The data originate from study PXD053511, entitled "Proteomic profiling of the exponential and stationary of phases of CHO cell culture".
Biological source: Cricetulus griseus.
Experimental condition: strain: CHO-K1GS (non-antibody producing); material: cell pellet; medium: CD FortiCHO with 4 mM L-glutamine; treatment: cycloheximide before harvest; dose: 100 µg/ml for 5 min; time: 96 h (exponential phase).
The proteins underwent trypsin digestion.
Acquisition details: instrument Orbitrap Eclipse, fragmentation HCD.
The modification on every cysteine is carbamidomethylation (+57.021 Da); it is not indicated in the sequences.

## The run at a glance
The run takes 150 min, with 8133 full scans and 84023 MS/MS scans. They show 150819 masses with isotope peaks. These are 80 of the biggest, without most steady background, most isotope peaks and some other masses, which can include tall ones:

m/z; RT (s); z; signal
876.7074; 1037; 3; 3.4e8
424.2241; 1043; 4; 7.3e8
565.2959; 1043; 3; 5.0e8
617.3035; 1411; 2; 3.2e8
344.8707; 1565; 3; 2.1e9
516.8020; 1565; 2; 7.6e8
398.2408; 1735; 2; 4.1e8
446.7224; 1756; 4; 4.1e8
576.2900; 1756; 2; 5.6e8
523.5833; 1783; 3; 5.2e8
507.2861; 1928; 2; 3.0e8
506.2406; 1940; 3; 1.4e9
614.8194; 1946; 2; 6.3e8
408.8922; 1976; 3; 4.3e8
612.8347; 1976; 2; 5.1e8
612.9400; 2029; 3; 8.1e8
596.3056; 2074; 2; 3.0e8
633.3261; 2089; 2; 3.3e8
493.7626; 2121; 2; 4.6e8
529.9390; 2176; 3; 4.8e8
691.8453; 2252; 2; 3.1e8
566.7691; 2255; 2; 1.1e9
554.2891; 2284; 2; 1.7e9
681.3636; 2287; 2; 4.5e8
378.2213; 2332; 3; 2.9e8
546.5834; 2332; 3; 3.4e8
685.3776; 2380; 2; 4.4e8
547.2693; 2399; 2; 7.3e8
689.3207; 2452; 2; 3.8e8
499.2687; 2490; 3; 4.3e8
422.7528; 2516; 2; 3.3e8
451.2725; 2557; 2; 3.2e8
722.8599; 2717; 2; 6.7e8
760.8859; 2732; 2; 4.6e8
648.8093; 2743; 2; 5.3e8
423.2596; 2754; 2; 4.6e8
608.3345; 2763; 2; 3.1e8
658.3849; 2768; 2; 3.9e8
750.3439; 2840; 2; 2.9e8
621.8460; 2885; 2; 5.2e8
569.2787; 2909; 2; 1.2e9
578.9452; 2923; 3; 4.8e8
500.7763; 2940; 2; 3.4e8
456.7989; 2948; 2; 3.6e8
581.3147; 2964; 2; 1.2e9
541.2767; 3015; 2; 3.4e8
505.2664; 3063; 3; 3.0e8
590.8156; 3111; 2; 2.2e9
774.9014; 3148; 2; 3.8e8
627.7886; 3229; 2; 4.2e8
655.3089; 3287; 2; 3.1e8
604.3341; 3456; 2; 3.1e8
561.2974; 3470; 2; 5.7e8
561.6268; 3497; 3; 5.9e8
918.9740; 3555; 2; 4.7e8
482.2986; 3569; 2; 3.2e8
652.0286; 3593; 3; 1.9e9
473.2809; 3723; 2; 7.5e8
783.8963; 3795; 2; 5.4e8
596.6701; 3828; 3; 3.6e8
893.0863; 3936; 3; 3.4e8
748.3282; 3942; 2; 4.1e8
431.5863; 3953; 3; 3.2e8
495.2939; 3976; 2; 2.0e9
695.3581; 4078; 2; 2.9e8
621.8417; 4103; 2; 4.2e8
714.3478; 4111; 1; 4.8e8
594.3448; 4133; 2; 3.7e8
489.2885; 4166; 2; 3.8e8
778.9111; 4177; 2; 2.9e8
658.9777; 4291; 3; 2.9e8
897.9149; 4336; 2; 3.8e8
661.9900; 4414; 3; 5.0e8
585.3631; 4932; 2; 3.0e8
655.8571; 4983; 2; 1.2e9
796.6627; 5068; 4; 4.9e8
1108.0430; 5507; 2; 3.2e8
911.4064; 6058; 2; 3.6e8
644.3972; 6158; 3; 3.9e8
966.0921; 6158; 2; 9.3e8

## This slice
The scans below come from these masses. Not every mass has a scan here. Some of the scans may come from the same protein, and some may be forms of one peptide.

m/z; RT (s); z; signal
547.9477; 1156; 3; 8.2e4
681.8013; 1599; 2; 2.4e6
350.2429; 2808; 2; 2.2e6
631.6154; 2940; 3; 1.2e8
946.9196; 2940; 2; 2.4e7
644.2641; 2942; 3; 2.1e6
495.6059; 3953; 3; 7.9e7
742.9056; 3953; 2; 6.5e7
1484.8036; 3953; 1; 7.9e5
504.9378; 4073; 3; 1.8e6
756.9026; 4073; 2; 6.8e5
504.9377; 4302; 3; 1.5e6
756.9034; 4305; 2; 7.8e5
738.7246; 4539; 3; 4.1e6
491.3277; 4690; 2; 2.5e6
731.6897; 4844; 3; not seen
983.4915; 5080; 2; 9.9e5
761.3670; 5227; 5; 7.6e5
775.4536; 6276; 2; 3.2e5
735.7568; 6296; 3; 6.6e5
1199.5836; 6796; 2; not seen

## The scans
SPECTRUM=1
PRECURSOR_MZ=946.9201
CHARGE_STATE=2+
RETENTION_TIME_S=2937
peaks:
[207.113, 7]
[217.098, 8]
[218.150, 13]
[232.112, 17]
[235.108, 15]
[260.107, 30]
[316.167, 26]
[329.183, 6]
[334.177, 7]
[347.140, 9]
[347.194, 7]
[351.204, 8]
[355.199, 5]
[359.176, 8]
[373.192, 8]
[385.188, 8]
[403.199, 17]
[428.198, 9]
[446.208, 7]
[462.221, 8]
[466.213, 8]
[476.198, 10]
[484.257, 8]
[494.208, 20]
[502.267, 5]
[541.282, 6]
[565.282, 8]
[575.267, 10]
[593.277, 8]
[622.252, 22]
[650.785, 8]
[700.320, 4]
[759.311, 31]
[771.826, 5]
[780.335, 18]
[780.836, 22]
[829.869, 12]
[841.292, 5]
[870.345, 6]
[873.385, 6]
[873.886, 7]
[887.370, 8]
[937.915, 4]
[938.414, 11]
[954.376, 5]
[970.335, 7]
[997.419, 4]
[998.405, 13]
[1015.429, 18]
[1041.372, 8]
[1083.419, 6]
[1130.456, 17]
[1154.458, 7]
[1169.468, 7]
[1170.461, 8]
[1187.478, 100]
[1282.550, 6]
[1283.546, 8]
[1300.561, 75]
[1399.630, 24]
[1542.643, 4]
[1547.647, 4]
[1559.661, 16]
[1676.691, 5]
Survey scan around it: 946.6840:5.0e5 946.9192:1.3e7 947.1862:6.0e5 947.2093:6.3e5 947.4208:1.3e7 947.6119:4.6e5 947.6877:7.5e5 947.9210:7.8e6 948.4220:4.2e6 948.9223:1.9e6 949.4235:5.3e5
Interpreted peaks: 218.150 y(2); 347.194 y(3); 462.221 y(4); 622.252 y(5); 759.311 y(6); 887.370 y(7); 1015.429 y(8); 1130.456 y(9); 1187.478 y(10); 1300.561 y(11); 650.785 y(11)(2+); 1399.630 y(12); 700.320 y(12)(2+); 1559.661 y(13); 780.335 y(13)(2+); 829.869 y(14)(2+); 873.385 y(15)(2+); 235.108 b(2); 334.177 b(3); 494.208 b(4); 593.277 b(5); 329.183 y(3)-H2O; 870.345 y(7)-NH3; 997.419 y(8)-H2O; 998.405 y(8)-NH3; 1169.468 y(10)-H2O; 1170.461 y(10)-NH3; 1282.550 y(11)-H2O; 1283.546 y(11)-NH3; 1542.643 y(13)-NH3; 771.826 y(13)-NH3(2+); 217.098 b(2)-H2O; 316.167 b(3)-H2O; 476.198 b(4)-H2O; 575.267 b(5)-H2O; 207.113 a(2); 466.213 a(4); 565.282 a(5); 937.915 precursor-H2O(2+); 938.414 precursor-NH3(2+); 232.112 internal VC-CO; 260.107 internal VC; 347.140 internal SVC; 359.176 internal VCV; 373.192 internal CVL; 446.208 internal SVCV; 780.836 y(13)(2+) M+1; 873.886 y(15)(2+) M+1
Likeliest peptide: FSVCVLGDQQHCDEAK
Posterior probability: 99%
Other possibilities: none
From: Ribosomal protein (Rpl10a, A0A8C2MZX3)

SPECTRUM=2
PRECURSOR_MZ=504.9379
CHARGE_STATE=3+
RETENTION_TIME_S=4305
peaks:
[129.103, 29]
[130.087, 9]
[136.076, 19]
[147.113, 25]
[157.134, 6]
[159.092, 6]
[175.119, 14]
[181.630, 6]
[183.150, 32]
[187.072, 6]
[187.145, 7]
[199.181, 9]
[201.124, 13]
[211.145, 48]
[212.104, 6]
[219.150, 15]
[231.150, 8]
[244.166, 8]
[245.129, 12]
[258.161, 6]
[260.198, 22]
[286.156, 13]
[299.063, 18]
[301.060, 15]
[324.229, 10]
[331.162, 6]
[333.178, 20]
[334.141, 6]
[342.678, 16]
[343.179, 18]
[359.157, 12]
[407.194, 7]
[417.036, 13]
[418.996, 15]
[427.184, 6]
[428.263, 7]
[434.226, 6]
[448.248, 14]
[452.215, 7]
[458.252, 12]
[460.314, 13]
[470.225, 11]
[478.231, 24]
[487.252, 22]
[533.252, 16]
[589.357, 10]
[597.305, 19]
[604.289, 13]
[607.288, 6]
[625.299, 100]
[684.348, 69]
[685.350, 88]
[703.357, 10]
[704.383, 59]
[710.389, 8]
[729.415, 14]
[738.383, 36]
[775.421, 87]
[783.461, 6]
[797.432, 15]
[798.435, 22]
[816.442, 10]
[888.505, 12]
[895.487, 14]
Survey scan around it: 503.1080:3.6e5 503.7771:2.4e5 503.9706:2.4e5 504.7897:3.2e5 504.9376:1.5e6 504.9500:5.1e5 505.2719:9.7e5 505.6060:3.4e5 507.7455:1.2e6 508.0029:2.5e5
Interpreted peaks: 147.113 y(1); 260.198 y(2); 187.145 y(3)(2+); 460.314 y(4); 589.357 y(5); 704.383 y(6); 775.421 y(7); 888.505 y(8); 407.194 b(3); 478.231 b(4); 625.299 b(5); 738.383 b(6); 129.103 y(1)-H2O; 130.087 y(1)-NH3; 684.348 y(12)-NH3(2+); 607.288 b(5)-H2O; 597.305 a(5); 710.389 a(6); 187.072 internal DA; 201.124 internal SL; 334.141 internal DAF; 136.076 Imm-Y
Likeliest peptide: KYDAFLAS(fo)ESLIK
Posterior probability: 90%
Other possibilities: none
From: Ribosomal protein (Rpl10a, A0A8C2MZX3)

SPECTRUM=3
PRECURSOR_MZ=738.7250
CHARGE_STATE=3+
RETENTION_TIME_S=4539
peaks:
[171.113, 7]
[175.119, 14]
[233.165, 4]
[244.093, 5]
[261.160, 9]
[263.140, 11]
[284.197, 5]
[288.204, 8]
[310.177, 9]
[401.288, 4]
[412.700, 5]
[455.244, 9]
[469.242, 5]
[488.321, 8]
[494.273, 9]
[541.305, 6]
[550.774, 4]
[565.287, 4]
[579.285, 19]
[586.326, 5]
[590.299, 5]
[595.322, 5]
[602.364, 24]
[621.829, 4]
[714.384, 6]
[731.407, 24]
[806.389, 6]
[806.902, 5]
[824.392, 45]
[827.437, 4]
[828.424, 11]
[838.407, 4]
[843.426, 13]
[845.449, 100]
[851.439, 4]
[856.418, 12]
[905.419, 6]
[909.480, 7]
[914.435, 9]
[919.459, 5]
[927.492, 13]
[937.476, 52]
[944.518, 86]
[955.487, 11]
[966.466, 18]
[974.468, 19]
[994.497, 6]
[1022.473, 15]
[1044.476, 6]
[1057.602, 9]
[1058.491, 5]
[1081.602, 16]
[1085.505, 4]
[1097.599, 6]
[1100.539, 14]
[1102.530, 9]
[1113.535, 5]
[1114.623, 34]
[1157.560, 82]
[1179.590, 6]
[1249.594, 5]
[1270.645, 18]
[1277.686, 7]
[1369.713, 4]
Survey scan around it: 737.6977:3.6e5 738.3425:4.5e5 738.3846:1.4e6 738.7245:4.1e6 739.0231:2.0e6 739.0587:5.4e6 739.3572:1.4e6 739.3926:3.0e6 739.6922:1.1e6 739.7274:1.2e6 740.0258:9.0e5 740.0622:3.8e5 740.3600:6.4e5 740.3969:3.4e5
Interpreted peaks: 175.119 y(1); 288.204 y(2); 401.288 y(3); 488.321 y(4); 602.364 y(5); 731.407 y(6); 845.449 y(7); 944.518 y(8); 1057.602 y(9); 1114.623 y(10); 1277.686 y(11); 494.273 b(5); 595.322 b(6); 824.392 b(9); 412.700 b(9)(2+); 937.476 b(10); 469.242 b(10)(2+); 1100.539 b(11); 550.774 b(11)(2+); 1157.560 b(12); 579.285 b(12)(2+); 1270.645 b(13); 1369.713 b(14); 806.902 b(16)(2+); 714.384 y(6)-NH3; 827.437 y(7)-H2O; 828.424 y(7)-NH3; 927.492 y(8)-NH3; 1097.599 y(10)-NH3; 806.389 b(9)-H2O; 919.459 b(10)-H2O; 909.480 a(10); 171.113 internal GI; 244.093 internal NE
Likeliest peptide: VGSHITGGDIYGIVNENSLIR
Posterior probability: 99%
Other possibilities: none
From: V-type proton ATPase catalytic subunit A (Atp6v1a, G3H066)

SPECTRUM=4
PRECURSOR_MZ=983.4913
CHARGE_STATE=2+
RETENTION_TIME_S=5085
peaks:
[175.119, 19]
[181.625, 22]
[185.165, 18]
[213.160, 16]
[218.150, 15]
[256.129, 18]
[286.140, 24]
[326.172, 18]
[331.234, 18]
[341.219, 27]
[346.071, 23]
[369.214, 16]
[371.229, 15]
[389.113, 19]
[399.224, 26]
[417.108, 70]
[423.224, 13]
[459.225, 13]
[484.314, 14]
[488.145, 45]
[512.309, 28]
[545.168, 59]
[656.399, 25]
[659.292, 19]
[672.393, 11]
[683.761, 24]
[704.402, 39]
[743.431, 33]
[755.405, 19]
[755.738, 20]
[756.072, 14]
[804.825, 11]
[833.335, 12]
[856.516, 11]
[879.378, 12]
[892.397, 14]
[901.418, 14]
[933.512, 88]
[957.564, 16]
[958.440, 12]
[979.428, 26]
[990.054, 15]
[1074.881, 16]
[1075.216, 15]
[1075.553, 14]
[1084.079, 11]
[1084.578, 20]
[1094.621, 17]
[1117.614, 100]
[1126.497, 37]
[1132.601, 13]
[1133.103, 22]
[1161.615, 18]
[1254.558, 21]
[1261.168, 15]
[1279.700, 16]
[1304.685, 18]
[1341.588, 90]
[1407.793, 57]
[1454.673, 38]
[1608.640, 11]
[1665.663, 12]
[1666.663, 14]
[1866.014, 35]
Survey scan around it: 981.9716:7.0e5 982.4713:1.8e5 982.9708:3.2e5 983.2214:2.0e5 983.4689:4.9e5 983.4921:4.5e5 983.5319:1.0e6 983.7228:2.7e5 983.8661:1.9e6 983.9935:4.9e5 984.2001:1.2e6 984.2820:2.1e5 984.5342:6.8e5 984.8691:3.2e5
Interpreted peaks: 175.119 y(1); 892.397 y(8); 979.428 y(9); 1126.497 y(10); 1254.558 y(11); 1341.588 y(12); 1454.673 y(13); 286.140 b(3); 399.224 b(4); 512.309 b(5); 371.229 a(4); 484.314 a(5)
Likeliest peptide: LGDLLISQFSGSNAEQMR
Posterior probability: 99%
Other possibilities: none
From: Rho guanine nucleotide exchange factor 2 (Arhgef2, G3HGA3)
Likely co-fragmented peptide: LVQSGTEPSALPFVDPNSRPLAPEVSIK, 3+, precursor 983.53. Ions: 213.160 b(2); 341.219 b(3); 672.393 y(6); 743.431 y(7); 856.516 y(8); 1407.793 y(13); 1866.014 y(17)

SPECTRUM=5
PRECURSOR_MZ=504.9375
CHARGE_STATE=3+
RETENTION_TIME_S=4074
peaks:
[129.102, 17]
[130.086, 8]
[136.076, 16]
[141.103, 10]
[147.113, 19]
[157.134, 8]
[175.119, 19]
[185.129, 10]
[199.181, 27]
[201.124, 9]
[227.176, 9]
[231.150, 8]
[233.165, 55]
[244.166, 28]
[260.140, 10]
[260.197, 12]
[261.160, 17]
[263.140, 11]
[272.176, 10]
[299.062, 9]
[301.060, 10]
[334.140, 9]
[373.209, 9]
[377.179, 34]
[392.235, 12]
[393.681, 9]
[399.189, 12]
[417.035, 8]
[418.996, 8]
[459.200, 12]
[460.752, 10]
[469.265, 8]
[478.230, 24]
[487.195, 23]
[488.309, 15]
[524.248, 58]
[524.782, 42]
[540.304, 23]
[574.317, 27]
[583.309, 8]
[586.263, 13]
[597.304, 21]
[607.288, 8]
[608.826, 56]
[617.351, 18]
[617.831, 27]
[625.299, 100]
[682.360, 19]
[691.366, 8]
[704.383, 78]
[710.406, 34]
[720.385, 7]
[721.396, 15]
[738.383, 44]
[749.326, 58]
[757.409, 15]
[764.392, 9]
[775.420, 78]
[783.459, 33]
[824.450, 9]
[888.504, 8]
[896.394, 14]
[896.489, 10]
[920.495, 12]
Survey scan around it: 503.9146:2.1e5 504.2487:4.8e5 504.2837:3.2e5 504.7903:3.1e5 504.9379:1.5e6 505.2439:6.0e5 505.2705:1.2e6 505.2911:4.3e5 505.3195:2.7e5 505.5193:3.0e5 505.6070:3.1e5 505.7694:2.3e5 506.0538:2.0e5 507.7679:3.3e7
Same precursor as scan 2, but 4 min earlier. A modification may sit on another residue here, which would move the fragments between the two sites. Recurring here: that scan's b(4), b(5), b(6), y(1), y(2), y(6), y(7) and y(8).
Interpreted peaks: 147.113 y(1); 260.197 y(2); 488.309 y(4); 617.351 y(5); 704.383 y(6); 775.420 y(7); 888.504 y(8); 478.230 b(4); 625.299 b(5); 738.383 b(6); 129.102 y(1)-H2O; 130.086 y(1)-NH3; 757.409 y(7)-H2O; 607.288 b(5)-H2O; 597.304 a(5); 334.140 internal DAF; 136.076 Imm-Y
Likeliest peptide: KYDAFLASES(fo)LIK
Posterior probability: 85%
Other possibilities: none
From: Ribosomal protein (Rpl10a, A0A8C2MZX3)

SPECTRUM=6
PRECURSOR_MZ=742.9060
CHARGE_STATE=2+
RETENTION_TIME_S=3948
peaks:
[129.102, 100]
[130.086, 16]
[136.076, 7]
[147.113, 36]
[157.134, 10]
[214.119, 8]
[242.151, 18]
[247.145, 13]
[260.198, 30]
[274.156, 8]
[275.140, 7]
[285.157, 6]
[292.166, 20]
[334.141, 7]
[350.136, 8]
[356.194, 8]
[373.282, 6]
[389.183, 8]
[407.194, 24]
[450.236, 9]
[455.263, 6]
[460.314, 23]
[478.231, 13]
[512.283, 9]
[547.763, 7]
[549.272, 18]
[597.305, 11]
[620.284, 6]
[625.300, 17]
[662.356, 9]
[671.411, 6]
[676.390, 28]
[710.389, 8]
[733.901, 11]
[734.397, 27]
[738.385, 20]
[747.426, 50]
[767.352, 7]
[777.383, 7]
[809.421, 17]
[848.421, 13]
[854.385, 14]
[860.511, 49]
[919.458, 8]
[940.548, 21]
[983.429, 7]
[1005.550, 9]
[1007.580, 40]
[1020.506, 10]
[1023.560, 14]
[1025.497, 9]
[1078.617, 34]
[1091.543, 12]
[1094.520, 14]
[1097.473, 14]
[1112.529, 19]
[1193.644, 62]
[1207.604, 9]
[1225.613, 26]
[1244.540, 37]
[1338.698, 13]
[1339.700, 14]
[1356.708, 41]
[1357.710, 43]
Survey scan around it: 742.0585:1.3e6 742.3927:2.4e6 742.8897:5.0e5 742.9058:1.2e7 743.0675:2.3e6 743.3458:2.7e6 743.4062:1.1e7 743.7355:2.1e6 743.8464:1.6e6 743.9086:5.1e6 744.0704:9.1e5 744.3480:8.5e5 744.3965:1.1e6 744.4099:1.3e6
Relative to scan 5, this peptide measures about 27.99 Da lighter. Shared peaks include that scan's b(4), b(5), b(6), y(1) and y(2). Shifted by that mass: that scan's y(4) to 460.314, y(6) to 676.390, y(7) to 747.426, y(8) to 860.511.
Interpreted peaks: 147.113 y(1); 260.198 y(2); 373.282 y(3); 460.314 y(4); 676.390 y(6); 747.426 y(7); 860.511 y(8); 1007.580 y(9); 1078.617 y(10); 1193.644 y(11); 1356.708 y(12); 292.166 b(2); 407.194 b(3); 478.231 b(4); 625.300 b(5); 738.385 b(6); 809.421 b(7); 1025.497 b(9); 1112.529 b(10); 1225.613 b(11); 1338.698 b(12); 129.102 y(1)-H2O; 130.086 y(1)-NH3; 274.156 b(2)-H2O; 275.140 b(2)-NH3; 389.183 b(3)-H2O; 1094.520 b(10)-H2O; 547.763 b(10)-H2O(2+); 1207.604 b(11)-H2O; 450.236 a(4); 597.305 a(5); 710.389 a(6); 733.901 precursor-H2O(2+); 734.397 precursor-NH3(2+); 334.141 internal DAF; 350.136 internal YDA; 136.076 Imm-Y; 1339.700 b(12) M+1; 1357.710 y(12) M+1
Likeliest peptide: KYDAFLASESLIK
Posterior probability: 99%
Other possibilities: none
From: Ribosomal protein (Rpl10a, A0A8C2MZX3)
Likely co-fragmented peptide: IQFNESFAEMNR, 2+, precursor 743.35. Ions: 242.151 b(2); 620.284 y(5); 767.352 y(6); 854.385 y(7); 983.429 y(8); 1097.473 y(9); 1244.540 y(10)

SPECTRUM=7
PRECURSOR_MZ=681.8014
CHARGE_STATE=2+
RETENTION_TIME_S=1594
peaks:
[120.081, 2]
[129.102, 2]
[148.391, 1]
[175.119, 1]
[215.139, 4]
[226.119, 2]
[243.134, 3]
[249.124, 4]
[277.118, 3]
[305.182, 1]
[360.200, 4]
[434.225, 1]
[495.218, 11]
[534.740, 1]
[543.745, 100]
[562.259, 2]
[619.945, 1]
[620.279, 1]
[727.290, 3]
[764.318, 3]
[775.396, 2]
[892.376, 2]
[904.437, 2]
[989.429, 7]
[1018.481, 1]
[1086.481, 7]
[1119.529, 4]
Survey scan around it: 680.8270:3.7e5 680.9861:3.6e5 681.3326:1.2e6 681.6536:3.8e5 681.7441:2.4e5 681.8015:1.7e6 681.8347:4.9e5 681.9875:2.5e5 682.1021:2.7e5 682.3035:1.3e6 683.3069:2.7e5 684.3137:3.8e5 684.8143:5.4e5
Interpreted peaks: 175.119 y(1); 360.200 y(3); 562.259 y(5); 764.318 y(7); 892.376 y(8); 989.429 y(9); 495.218 y(9)(2+); 1086.481 y(10); 543.745 y(10)(2+); 277.118 b(2); 534.740 y(10)-H2O(2+); 249.124 a(2); 226.119 internal PQ; 120.081 Imm-F
Likeliest peptide: FEPPQSDSDGQR
Posterior probability: 99%
Other possibilities: none
From: U2 snRNP-associated SURP motif-containing protein (U2surp, A0A061I1F7)
Likely co-fragmented peptide: IETNENNLESAK, 2+, precursor 681.33. Ions: 243.134 b(2); 305.182 y(3); 434.225 y(4); 775.396 y(7); 904.437 y(8); 1018.481 y(9); 1119.529 y(10)

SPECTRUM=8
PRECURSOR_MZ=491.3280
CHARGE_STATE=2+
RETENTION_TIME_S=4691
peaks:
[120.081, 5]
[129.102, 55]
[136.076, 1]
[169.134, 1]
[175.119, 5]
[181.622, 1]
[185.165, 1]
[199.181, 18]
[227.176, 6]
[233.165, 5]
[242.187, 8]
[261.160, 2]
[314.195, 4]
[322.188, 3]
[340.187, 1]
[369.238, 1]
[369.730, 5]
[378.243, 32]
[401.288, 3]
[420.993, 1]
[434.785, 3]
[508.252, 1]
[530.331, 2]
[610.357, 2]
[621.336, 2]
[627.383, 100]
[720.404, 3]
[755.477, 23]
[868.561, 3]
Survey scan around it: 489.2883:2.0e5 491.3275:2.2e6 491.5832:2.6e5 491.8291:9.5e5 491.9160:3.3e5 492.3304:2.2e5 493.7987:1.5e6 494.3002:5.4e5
Interpreted peaks: 175.119 y(1); 401.288 y(3); 530.331 y(4); 627.383 y(5); 314.195 y(5)(2+); 755.477 y(6); 378.243 y(6)(2+); 868.561 y(7); 434.785 y(7)(2+); 227.176 b(2); 610.357 y(5)-NH3; 369.238 y(6)-H2O(2+); 369.730 y(6)-NH3(2+); 199.181 a(2); 242.187 internal LK; 340.187 internal PEI
Likeliest peptide: ILKPEIIR
Posterior probability: 45%
Other possibilities: ILKEPIIR (30%)
The order of two neighbouring residues is in doubt.

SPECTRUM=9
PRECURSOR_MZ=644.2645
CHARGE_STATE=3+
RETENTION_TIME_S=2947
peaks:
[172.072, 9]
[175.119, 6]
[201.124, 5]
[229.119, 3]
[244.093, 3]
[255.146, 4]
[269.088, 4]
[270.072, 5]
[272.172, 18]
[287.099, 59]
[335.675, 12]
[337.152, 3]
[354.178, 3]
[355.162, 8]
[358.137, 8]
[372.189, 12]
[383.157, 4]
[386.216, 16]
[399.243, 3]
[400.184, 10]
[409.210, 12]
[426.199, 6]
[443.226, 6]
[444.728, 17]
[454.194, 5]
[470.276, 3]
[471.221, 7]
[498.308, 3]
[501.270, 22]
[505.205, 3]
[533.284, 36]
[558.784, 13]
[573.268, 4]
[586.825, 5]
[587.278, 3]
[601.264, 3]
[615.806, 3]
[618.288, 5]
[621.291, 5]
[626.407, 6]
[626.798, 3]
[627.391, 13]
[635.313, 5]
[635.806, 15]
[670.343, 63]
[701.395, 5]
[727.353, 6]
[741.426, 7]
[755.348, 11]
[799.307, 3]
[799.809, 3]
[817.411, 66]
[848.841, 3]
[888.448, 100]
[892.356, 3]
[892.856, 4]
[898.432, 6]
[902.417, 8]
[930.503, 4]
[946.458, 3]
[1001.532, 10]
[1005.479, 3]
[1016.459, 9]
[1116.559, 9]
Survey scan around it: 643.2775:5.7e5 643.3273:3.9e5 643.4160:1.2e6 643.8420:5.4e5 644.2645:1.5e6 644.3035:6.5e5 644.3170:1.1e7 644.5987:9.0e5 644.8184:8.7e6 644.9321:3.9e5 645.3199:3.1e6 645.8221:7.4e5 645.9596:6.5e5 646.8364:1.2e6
Interpreted peaks: 799.307 y(13)(2+); 848.841 y(14)(2+); 892.356 y(15)(2+); 201.124 y(2)-NH3; 799.809 y(13)(2+) M+1; 892.856 y(15)(2+) M+1
Likeliest peptide: FSVCVLGDQQHCDEAK with a calcium ion in place of two protons (+37.947 Da); the site is not settled
Posterior probability: 40%
Other possibilities: none
From: Ribosomal protein (Rpl10a, A0A8C2MZX3), if the peptide is right

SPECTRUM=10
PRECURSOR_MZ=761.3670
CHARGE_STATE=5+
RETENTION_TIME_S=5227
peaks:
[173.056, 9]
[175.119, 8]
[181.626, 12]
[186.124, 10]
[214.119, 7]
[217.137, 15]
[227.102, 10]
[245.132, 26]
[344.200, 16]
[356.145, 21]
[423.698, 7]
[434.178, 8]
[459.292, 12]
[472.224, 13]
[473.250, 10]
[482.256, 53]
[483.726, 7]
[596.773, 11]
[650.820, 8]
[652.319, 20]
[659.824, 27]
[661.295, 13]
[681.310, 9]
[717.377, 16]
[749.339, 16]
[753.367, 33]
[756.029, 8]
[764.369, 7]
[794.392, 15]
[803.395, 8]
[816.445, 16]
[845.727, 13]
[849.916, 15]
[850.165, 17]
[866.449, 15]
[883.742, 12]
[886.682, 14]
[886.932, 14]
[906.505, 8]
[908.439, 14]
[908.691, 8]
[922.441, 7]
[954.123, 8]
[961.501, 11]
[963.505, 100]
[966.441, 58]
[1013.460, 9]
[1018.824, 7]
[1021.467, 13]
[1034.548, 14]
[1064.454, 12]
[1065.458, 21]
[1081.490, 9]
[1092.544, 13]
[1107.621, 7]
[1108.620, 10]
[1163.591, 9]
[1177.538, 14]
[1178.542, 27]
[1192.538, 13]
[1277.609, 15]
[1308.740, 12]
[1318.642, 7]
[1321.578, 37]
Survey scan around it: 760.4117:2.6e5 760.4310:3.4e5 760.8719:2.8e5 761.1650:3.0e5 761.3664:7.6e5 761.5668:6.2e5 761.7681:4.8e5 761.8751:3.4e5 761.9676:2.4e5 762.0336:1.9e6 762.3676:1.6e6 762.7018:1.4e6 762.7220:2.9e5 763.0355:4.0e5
Interpreted peaks: 181.626 y(3)(2+); 459.292 y(4); 717.377 y(6); 816.445 y(7); 963.505 y(8); 482.256 y(8)(2+); 1034.548 y(9); 1163.591 y(10); 1081.490 y(19)(2+); 845.727 y(22)(3+); 883.742 y(23)(3+); 173.056 b(2); 749.339 b(6); 423.698 b(7)(2+); 472.224 b(8)(2+); 764.369 b(13)(2+); 356.145 internal EEP
Likeliest peptide: N(deam)GSFWRPPPLNPYLHGMSEEQEAEAFVEEPSKK as its M+1 isotope
Posterior probability: 90%
Other possibilities: none
From: U2 snRNP-associated SURP motif-containing protein (U2surp, A0A061I1F7)

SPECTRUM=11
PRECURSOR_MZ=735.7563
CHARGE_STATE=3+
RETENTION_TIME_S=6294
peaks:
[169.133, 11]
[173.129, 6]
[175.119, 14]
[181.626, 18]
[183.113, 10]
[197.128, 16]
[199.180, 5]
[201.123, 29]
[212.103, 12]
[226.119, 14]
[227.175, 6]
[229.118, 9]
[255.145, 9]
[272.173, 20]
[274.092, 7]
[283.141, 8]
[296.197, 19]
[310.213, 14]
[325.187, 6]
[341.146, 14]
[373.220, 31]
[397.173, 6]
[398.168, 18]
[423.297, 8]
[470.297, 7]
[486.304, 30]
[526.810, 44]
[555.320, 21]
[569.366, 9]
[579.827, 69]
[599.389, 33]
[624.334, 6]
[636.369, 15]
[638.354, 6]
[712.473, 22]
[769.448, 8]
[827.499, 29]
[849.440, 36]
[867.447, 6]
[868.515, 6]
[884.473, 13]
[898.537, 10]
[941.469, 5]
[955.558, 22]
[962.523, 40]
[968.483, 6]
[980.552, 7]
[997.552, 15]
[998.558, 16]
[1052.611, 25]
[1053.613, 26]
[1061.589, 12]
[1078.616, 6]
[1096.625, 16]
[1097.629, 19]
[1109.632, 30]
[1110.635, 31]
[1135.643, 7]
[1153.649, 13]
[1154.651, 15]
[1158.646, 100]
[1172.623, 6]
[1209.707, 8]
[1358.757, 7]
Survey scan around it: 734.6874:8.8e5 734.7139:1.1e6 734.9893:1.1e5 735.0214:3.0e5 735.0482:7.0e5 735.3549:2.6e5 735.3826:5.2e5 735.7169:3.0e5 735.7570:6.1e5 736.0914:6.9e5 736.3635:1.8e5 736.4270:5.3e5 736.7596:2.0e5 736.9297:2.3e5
Interpreted peaks: 175.119 y(1); 272.173 y(2); 373.220 y(3); 486.304 y(4); 599.389 y(5); 712.473 y(6); 827.499 y(7); 898.537 y(8); 955.558 y(9); 1052.611 y(10); 526.810 y(10)(2+); 1109.632 y(11); 555.320 y(11)(2+); 229.118 b(2); 884.473 b(8); 997.552 b(9); 1096.625 b(10); 1153.649 b(11); 255.145 y(2)-NH3; 980.552 y(19)-NH3(2+); 397.173 b(4)-H2O; 638.354 b(6)-H2O; 867.447 b(8)-NH3; 1078.616 b(10)-H2O; 1135.643 b(11)-H2O; 201.123 a(2); 199.180 internal LL-CO; 212.103 internal GPG; 226.119 internal PGA; 227.175 internal LL; 283.141 internal GPGA; 341.146 internal PGAD; 470.297 internal LKDL; 998.558 b(9) M+1; 1053.613 y(10) M+1; 1097.629 b(10) M+1; 1110.635 y(11) M+1; 1154.651 b(11) M+1
Likeliest peptide: EVEGLKDLLVGPGADLLLTPR
Posterior probability: 98%
Other possibilities: none
From: Rho guanine nucleotide exchange factor 2 (Arhgef2, G3HGA3)
Likely co-fragmented peptide: ISLPVILMDETLK, 2+, precursor 736.43. Ions: 849.440 y(7); 962.523 y(8); 1061.589 y(9); 1158.646 y(10); 1358.757 y(12)

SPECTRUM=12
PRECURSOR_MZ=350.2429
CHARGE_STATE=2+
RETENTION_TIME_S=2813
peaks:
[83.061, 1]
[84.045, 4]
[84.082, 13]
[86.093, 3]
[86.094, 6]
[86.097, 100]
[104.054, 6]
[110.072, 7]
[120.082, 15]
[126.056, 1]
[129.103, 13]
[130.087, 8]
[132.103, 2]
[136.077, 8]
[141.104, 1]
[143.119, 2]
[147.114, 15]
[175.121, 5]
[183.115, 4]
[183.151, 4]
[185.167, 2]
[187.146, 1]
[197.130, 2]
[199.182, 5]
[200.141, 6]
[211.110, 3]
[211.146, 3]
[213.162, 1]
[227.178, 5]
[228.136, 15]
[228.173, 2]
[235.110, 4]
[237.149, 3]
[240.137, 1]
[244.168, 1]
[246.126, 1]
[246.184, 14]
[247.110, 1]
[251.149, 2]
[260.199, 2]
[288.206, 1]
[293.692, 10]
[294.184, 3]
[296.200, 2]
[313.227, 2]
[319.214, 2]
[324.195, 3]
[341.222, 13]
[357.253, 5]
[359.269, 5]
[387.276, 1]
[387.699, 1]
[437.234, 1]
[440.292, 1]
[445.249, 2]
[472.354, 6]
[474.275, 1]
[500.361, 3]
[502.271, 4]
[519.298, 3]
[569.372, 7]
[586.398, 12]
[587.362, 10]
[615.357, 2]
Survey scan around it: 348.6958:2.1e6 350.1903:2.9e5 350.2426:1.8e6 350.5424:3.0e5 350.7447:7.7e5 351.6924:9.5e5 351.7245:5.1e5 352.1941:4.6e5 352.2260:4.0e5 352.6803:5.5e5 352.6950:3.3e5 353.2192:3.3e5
Interpreted peaks: 147.114 y(1); 260.199 y(2); 359.269 y(3); 472.354 y(4); 586.398 y(6); 228.136 b(3); 341.222 b(4); 440.292 b(5); 129.103 y(1)-H2O; 130.087 y(1)-NH3; 569.372 y(6)-NH3; 143.119 a(2); 200.141 a(3); 313.227 a(4); 185.167 internal IV-CO; 213.162 internal IV; 84.082 Imm-K-NH3; 86.097 Imm-L/I
Likeliest peptide: LGGIVLK
Posterior probability: 95%
Other possibilities: none
From: Sacsin (Sacs, A0A8C2N2I9)

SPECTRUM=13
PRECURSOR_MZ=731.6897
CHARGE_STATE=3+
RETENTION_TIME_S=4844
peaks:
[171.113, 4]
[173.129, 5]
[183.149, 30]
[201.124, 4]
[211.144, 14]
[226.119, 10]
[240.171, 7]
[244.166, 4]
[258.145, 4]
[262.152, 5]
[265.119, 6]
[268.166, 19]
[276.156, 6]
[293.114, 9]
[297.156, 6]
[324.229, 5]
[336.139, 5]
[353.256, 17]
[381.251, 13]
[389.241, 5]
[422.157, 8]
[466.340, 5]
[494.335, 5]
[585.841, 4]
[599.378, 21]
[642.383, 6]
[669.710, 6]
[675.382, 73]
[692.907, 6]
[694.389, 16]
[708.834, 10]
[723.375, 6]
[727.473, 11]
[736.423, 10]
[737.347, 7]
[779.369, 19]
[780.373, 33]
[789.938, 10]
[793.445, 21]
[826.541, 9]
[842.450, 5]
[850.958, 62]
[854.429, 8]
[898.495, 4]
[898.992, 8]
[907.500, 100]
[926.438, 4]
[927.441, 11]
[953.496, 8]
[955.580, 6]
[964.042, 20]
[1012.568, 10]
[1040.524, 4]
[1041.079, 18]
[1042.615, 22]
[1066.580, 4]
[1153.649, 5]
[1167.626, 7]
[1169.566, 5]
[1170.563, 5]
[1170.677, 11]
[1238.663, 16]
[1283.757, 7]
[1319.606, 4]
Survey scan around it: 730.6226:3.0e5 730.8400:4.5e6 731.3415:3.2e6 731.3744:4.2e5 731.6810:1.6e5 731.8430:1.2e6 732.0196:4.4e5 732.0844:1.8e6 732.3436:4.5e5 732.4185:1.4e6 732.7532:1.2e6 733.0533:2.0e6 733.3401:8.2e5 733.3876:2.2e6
Interpreted peaks: 262.152 y(2); 1319.606 y(11); 708.834 y(12)(2+); 737.347 y(13)(2+); 336.139 b(3); 953.496 b(10)-H2O
Likeliest peptide: GMFLISAGPPEMYEVHTASR
Posterior probability: 90%
Other possibilities: none
From: Rho guanine nucleotide exchange factor 2 (Arhgef2, G3HGA3)
Likely co-fragmented peptide: IGPILDNSTLQSEVKPILEK, 3+, precursor 732.08. Ions: 171.113 b(2); 268.166 b(3); 276.156 y(2); 381.251 b(4); 389.241 y(3); 494.335 b(5); 599.378 y(5); 727.473 y(6); 826.541 y(7); 955.580 y(8); 1042.615 y(9); 1170.677 y(10); 1283.757 y(11)

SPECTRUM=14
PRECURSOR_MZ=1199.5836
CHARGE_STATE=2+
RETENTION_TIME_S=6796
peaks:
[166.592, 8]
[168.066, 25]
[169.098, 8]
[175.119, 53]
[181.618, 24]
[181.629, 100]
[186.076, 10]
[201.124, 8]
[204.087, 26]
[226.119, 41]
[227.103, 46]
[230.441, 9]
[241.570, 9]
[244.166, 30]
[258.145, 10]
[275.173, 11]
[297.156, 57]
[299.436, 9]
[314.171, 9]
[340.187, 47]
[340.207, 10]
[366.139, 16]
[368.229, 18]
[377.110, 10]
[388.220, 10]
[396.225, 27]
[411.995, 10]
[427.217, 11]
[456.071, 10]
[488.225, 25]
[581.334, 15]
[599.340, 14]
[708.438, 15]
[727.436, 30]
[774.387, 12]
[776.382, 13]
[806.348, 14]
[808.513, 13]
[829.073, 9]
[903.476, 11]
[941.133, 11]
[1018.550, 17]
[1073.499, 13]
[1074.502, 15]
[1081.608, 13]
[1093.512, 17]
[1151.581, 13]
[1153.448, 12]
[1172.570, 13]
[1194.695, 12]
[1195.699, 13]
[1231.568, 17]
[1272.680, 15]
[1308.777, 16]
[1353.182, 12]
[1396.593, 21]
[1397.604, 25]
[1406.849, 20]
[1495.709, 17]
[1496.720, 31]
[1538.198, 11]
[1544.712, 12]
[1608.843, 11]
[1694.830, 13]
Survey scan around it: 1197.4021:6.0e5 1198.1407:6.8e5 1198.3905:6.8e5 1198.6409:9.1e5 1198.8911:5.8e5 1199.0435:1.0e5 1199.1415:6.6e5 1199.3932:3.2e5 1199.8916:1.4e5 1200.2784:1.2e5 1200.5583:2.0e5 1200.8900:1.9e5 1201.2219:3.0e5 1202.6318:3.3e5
Interpreted peaks: no ion series assigned
Likeliest peptide: unassigned

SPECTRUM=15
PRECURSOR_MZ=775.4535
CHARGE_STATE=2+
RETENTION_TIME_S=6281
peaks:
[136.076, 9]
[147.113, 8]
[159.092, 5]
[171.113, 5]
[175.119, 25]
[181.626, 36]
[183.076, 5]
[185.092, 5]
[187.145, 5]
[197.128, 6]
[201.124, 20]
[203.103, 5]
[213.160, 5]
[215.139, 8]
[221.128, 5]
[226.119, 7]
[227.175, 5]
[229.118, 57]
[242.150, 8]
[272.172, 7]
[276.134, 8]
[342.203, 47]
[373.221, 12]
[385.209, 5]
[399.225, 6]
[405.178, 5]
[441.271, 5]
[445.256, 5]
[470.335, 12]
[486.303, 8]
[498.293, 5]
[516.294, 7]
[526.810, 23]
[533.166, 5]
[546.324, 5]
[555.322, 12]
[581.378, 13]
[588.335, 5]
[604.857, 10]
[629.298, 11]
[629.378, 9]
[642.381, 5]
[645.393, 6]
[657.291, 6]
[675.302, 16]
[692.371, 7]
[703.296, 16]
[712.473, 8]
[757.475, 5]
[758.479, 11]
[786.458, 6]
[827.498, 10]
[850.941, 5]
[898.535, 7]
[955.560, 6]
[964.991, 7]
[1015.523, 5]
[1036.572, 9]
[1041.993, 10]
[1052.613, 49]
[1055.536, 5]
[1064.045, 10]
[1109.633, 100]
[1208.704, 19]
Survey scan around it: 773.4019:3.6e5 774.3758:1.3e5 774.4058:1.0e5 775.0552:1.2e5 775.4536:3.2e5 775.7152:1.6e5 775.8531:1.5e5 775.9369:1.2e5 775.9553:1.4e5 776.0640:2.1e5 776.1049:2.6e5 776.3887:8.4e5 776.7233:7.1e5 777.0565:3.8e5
Against scan 11, the neutral mass is about 655.35 Da lighter. Shared peaks include scan 11's y(6), y(7), y(8), y(9), y(10), y(10)(2+), y(11) and y(11)(2+). Shifted by that mass: scan 11's b(8) to 229.118 (b(2) here), b(9) to 342.203 (b(3) here), b(10) to 441.271 (b(4) here), b(11) to 498.293 (b(5) here).
Interpreted peaks: 175.119 y(1); 272.172 y(2); 373.221 y(3); 486.303 y(4); 712.473 y(6); 827.498 y(7); 898.535 y(8); 955.560 y(9); 1052.613 y(10); 526.810 y(10)(2+); 1109.633 y(11); 555.322 y(11)(2+); 1208.704 y(12); 604.857 y(12)(2+); 229.118 b(2); 342.203 b(3); 441.271 b(4); 498.293 b(5); 581.378 y(5)-H2O; 201.124 a(2); 187.145 internal LT-CO; 197.128 internal LT-H2O; 213.160 internal LV; 215.139 internal LT; 226.119 internal PGA; 227.175 internal LL
Likeliest peptide: DLLVGPGADLLLTPR
Posterior probability: 99%
Other possibilities: none
From: Rho guanine nucleotide exchange factor 2 (Arhgef2, G3HGA3)

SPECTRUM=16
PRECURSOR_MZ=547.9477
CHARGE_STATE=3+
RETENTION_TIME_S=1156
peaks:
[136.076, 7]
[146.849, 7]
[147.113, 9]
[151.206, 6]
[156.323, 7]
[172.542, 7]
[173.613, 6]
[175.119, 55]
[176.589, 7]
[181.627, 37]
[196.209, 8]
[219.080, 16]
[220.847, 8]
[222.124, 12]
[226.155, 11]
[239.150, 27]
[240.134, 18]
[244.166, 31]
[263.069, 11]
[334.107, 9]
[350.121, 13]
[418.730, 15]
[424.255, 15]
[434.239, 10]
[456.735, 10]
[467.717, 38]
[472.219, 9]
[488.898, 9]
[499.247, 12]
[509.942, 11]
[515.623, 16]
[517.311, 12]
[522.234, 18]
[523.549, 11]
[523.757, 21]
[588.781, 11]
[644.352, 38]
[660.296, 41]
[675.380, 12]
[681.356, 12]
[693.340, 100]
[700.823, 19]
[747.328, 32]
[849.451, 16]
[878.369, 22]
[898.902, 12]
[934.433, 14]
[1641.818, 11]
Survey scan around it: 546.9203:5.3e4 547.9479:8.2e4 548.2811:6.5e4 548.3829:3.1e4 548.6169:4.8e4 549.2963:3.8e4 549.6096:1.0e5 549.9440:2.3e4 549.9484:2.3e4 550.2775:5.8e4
Interpreted peaks: no ion series assigned
Likeliest peptide: no reliable match

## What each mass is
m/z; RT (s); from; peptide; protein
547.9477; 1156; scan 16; no label; -
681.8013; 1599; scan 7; FEPPQSDSDGQR; U2surp
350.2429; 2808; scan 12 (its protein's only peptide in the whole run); LGGIVLK; Sacs (rests on one peptide)
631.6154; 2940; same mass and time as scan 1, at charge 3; FSVCVLGDQQHCDEAK; Rpl10a
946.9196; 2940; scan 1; FSVCVLGDQQHCDEAK; Rpl10a
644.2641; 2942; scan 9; FSVCVLGDQQHCDEAK plus a calcium ion in place of two protons (+37.947 Da), site not determined (only a guess); Rpl10a, if the peptide is right
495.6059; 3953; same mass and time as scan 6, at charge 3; KYDAFLASESLIK; Rpl10a
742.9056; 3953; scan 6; KYDAFLASESLIK; Rpl10a
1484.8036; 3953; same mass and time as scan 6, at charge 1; KYDAFLASESLIK; Rpl10a
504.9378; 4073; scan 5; KYDAFLASES(fo)LIK; Rpl10a
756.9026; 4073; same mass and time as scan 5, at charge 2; KYDAFLASES(fo)LIK; Rpl10a
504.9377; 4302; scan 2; KYDAFLAS(fo)ESLIK; Rpl10a
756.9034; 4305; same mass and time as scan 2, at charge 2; KYDAFLAS(fo)ESLIK; Rpl10a
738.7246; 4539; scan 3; VGSHITGGDIYGIVNENSLIR; Atp6v1a
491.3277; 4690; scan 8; ILKPEIIR (only a guess); -
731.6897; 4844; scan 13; GMFLISAGPPEMYEVHTASR; Arhgef2
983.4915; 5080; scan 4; LGDLLISQFSGSNAEQMR; Arhgef2
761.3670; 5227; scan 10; N(deam)GSFWRPPPLNPYLHGMSEEQEAEAFVEEPSKK as its M+1 isotope; U2surp
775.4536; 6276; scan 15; DLLVGPGADLLLTPR; Arhgef2
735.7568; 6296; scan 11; EVEGLKDLLVGPGADLLLTPR; Arhgef2
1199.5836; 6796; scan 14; no label; -

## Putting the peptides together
- Scans 1, 2, 5 and 6: 2 peptides of Ribosomal protein (Rpl10a, A0A8C2MZX3). These scans cover residues 64-79 and 107-119 of its 218 residues. Scan 9 may belong here too.
- Scans 4, 11, 13 and 15: 4 peptides of Rho guanine nucleotide exchange factor 2 (Arhgef2, G3HGA3). These scans cover residues 364-381, 583-602 and 707-727 of its 1031 residues.
- Scans 7 and 10: 2 peptides of U2 snRNP-associated SURP motif-containing protein (U2surp, A0A061I1F7). These scans cover residues 231-242 and 499-531 of its 1029 residues.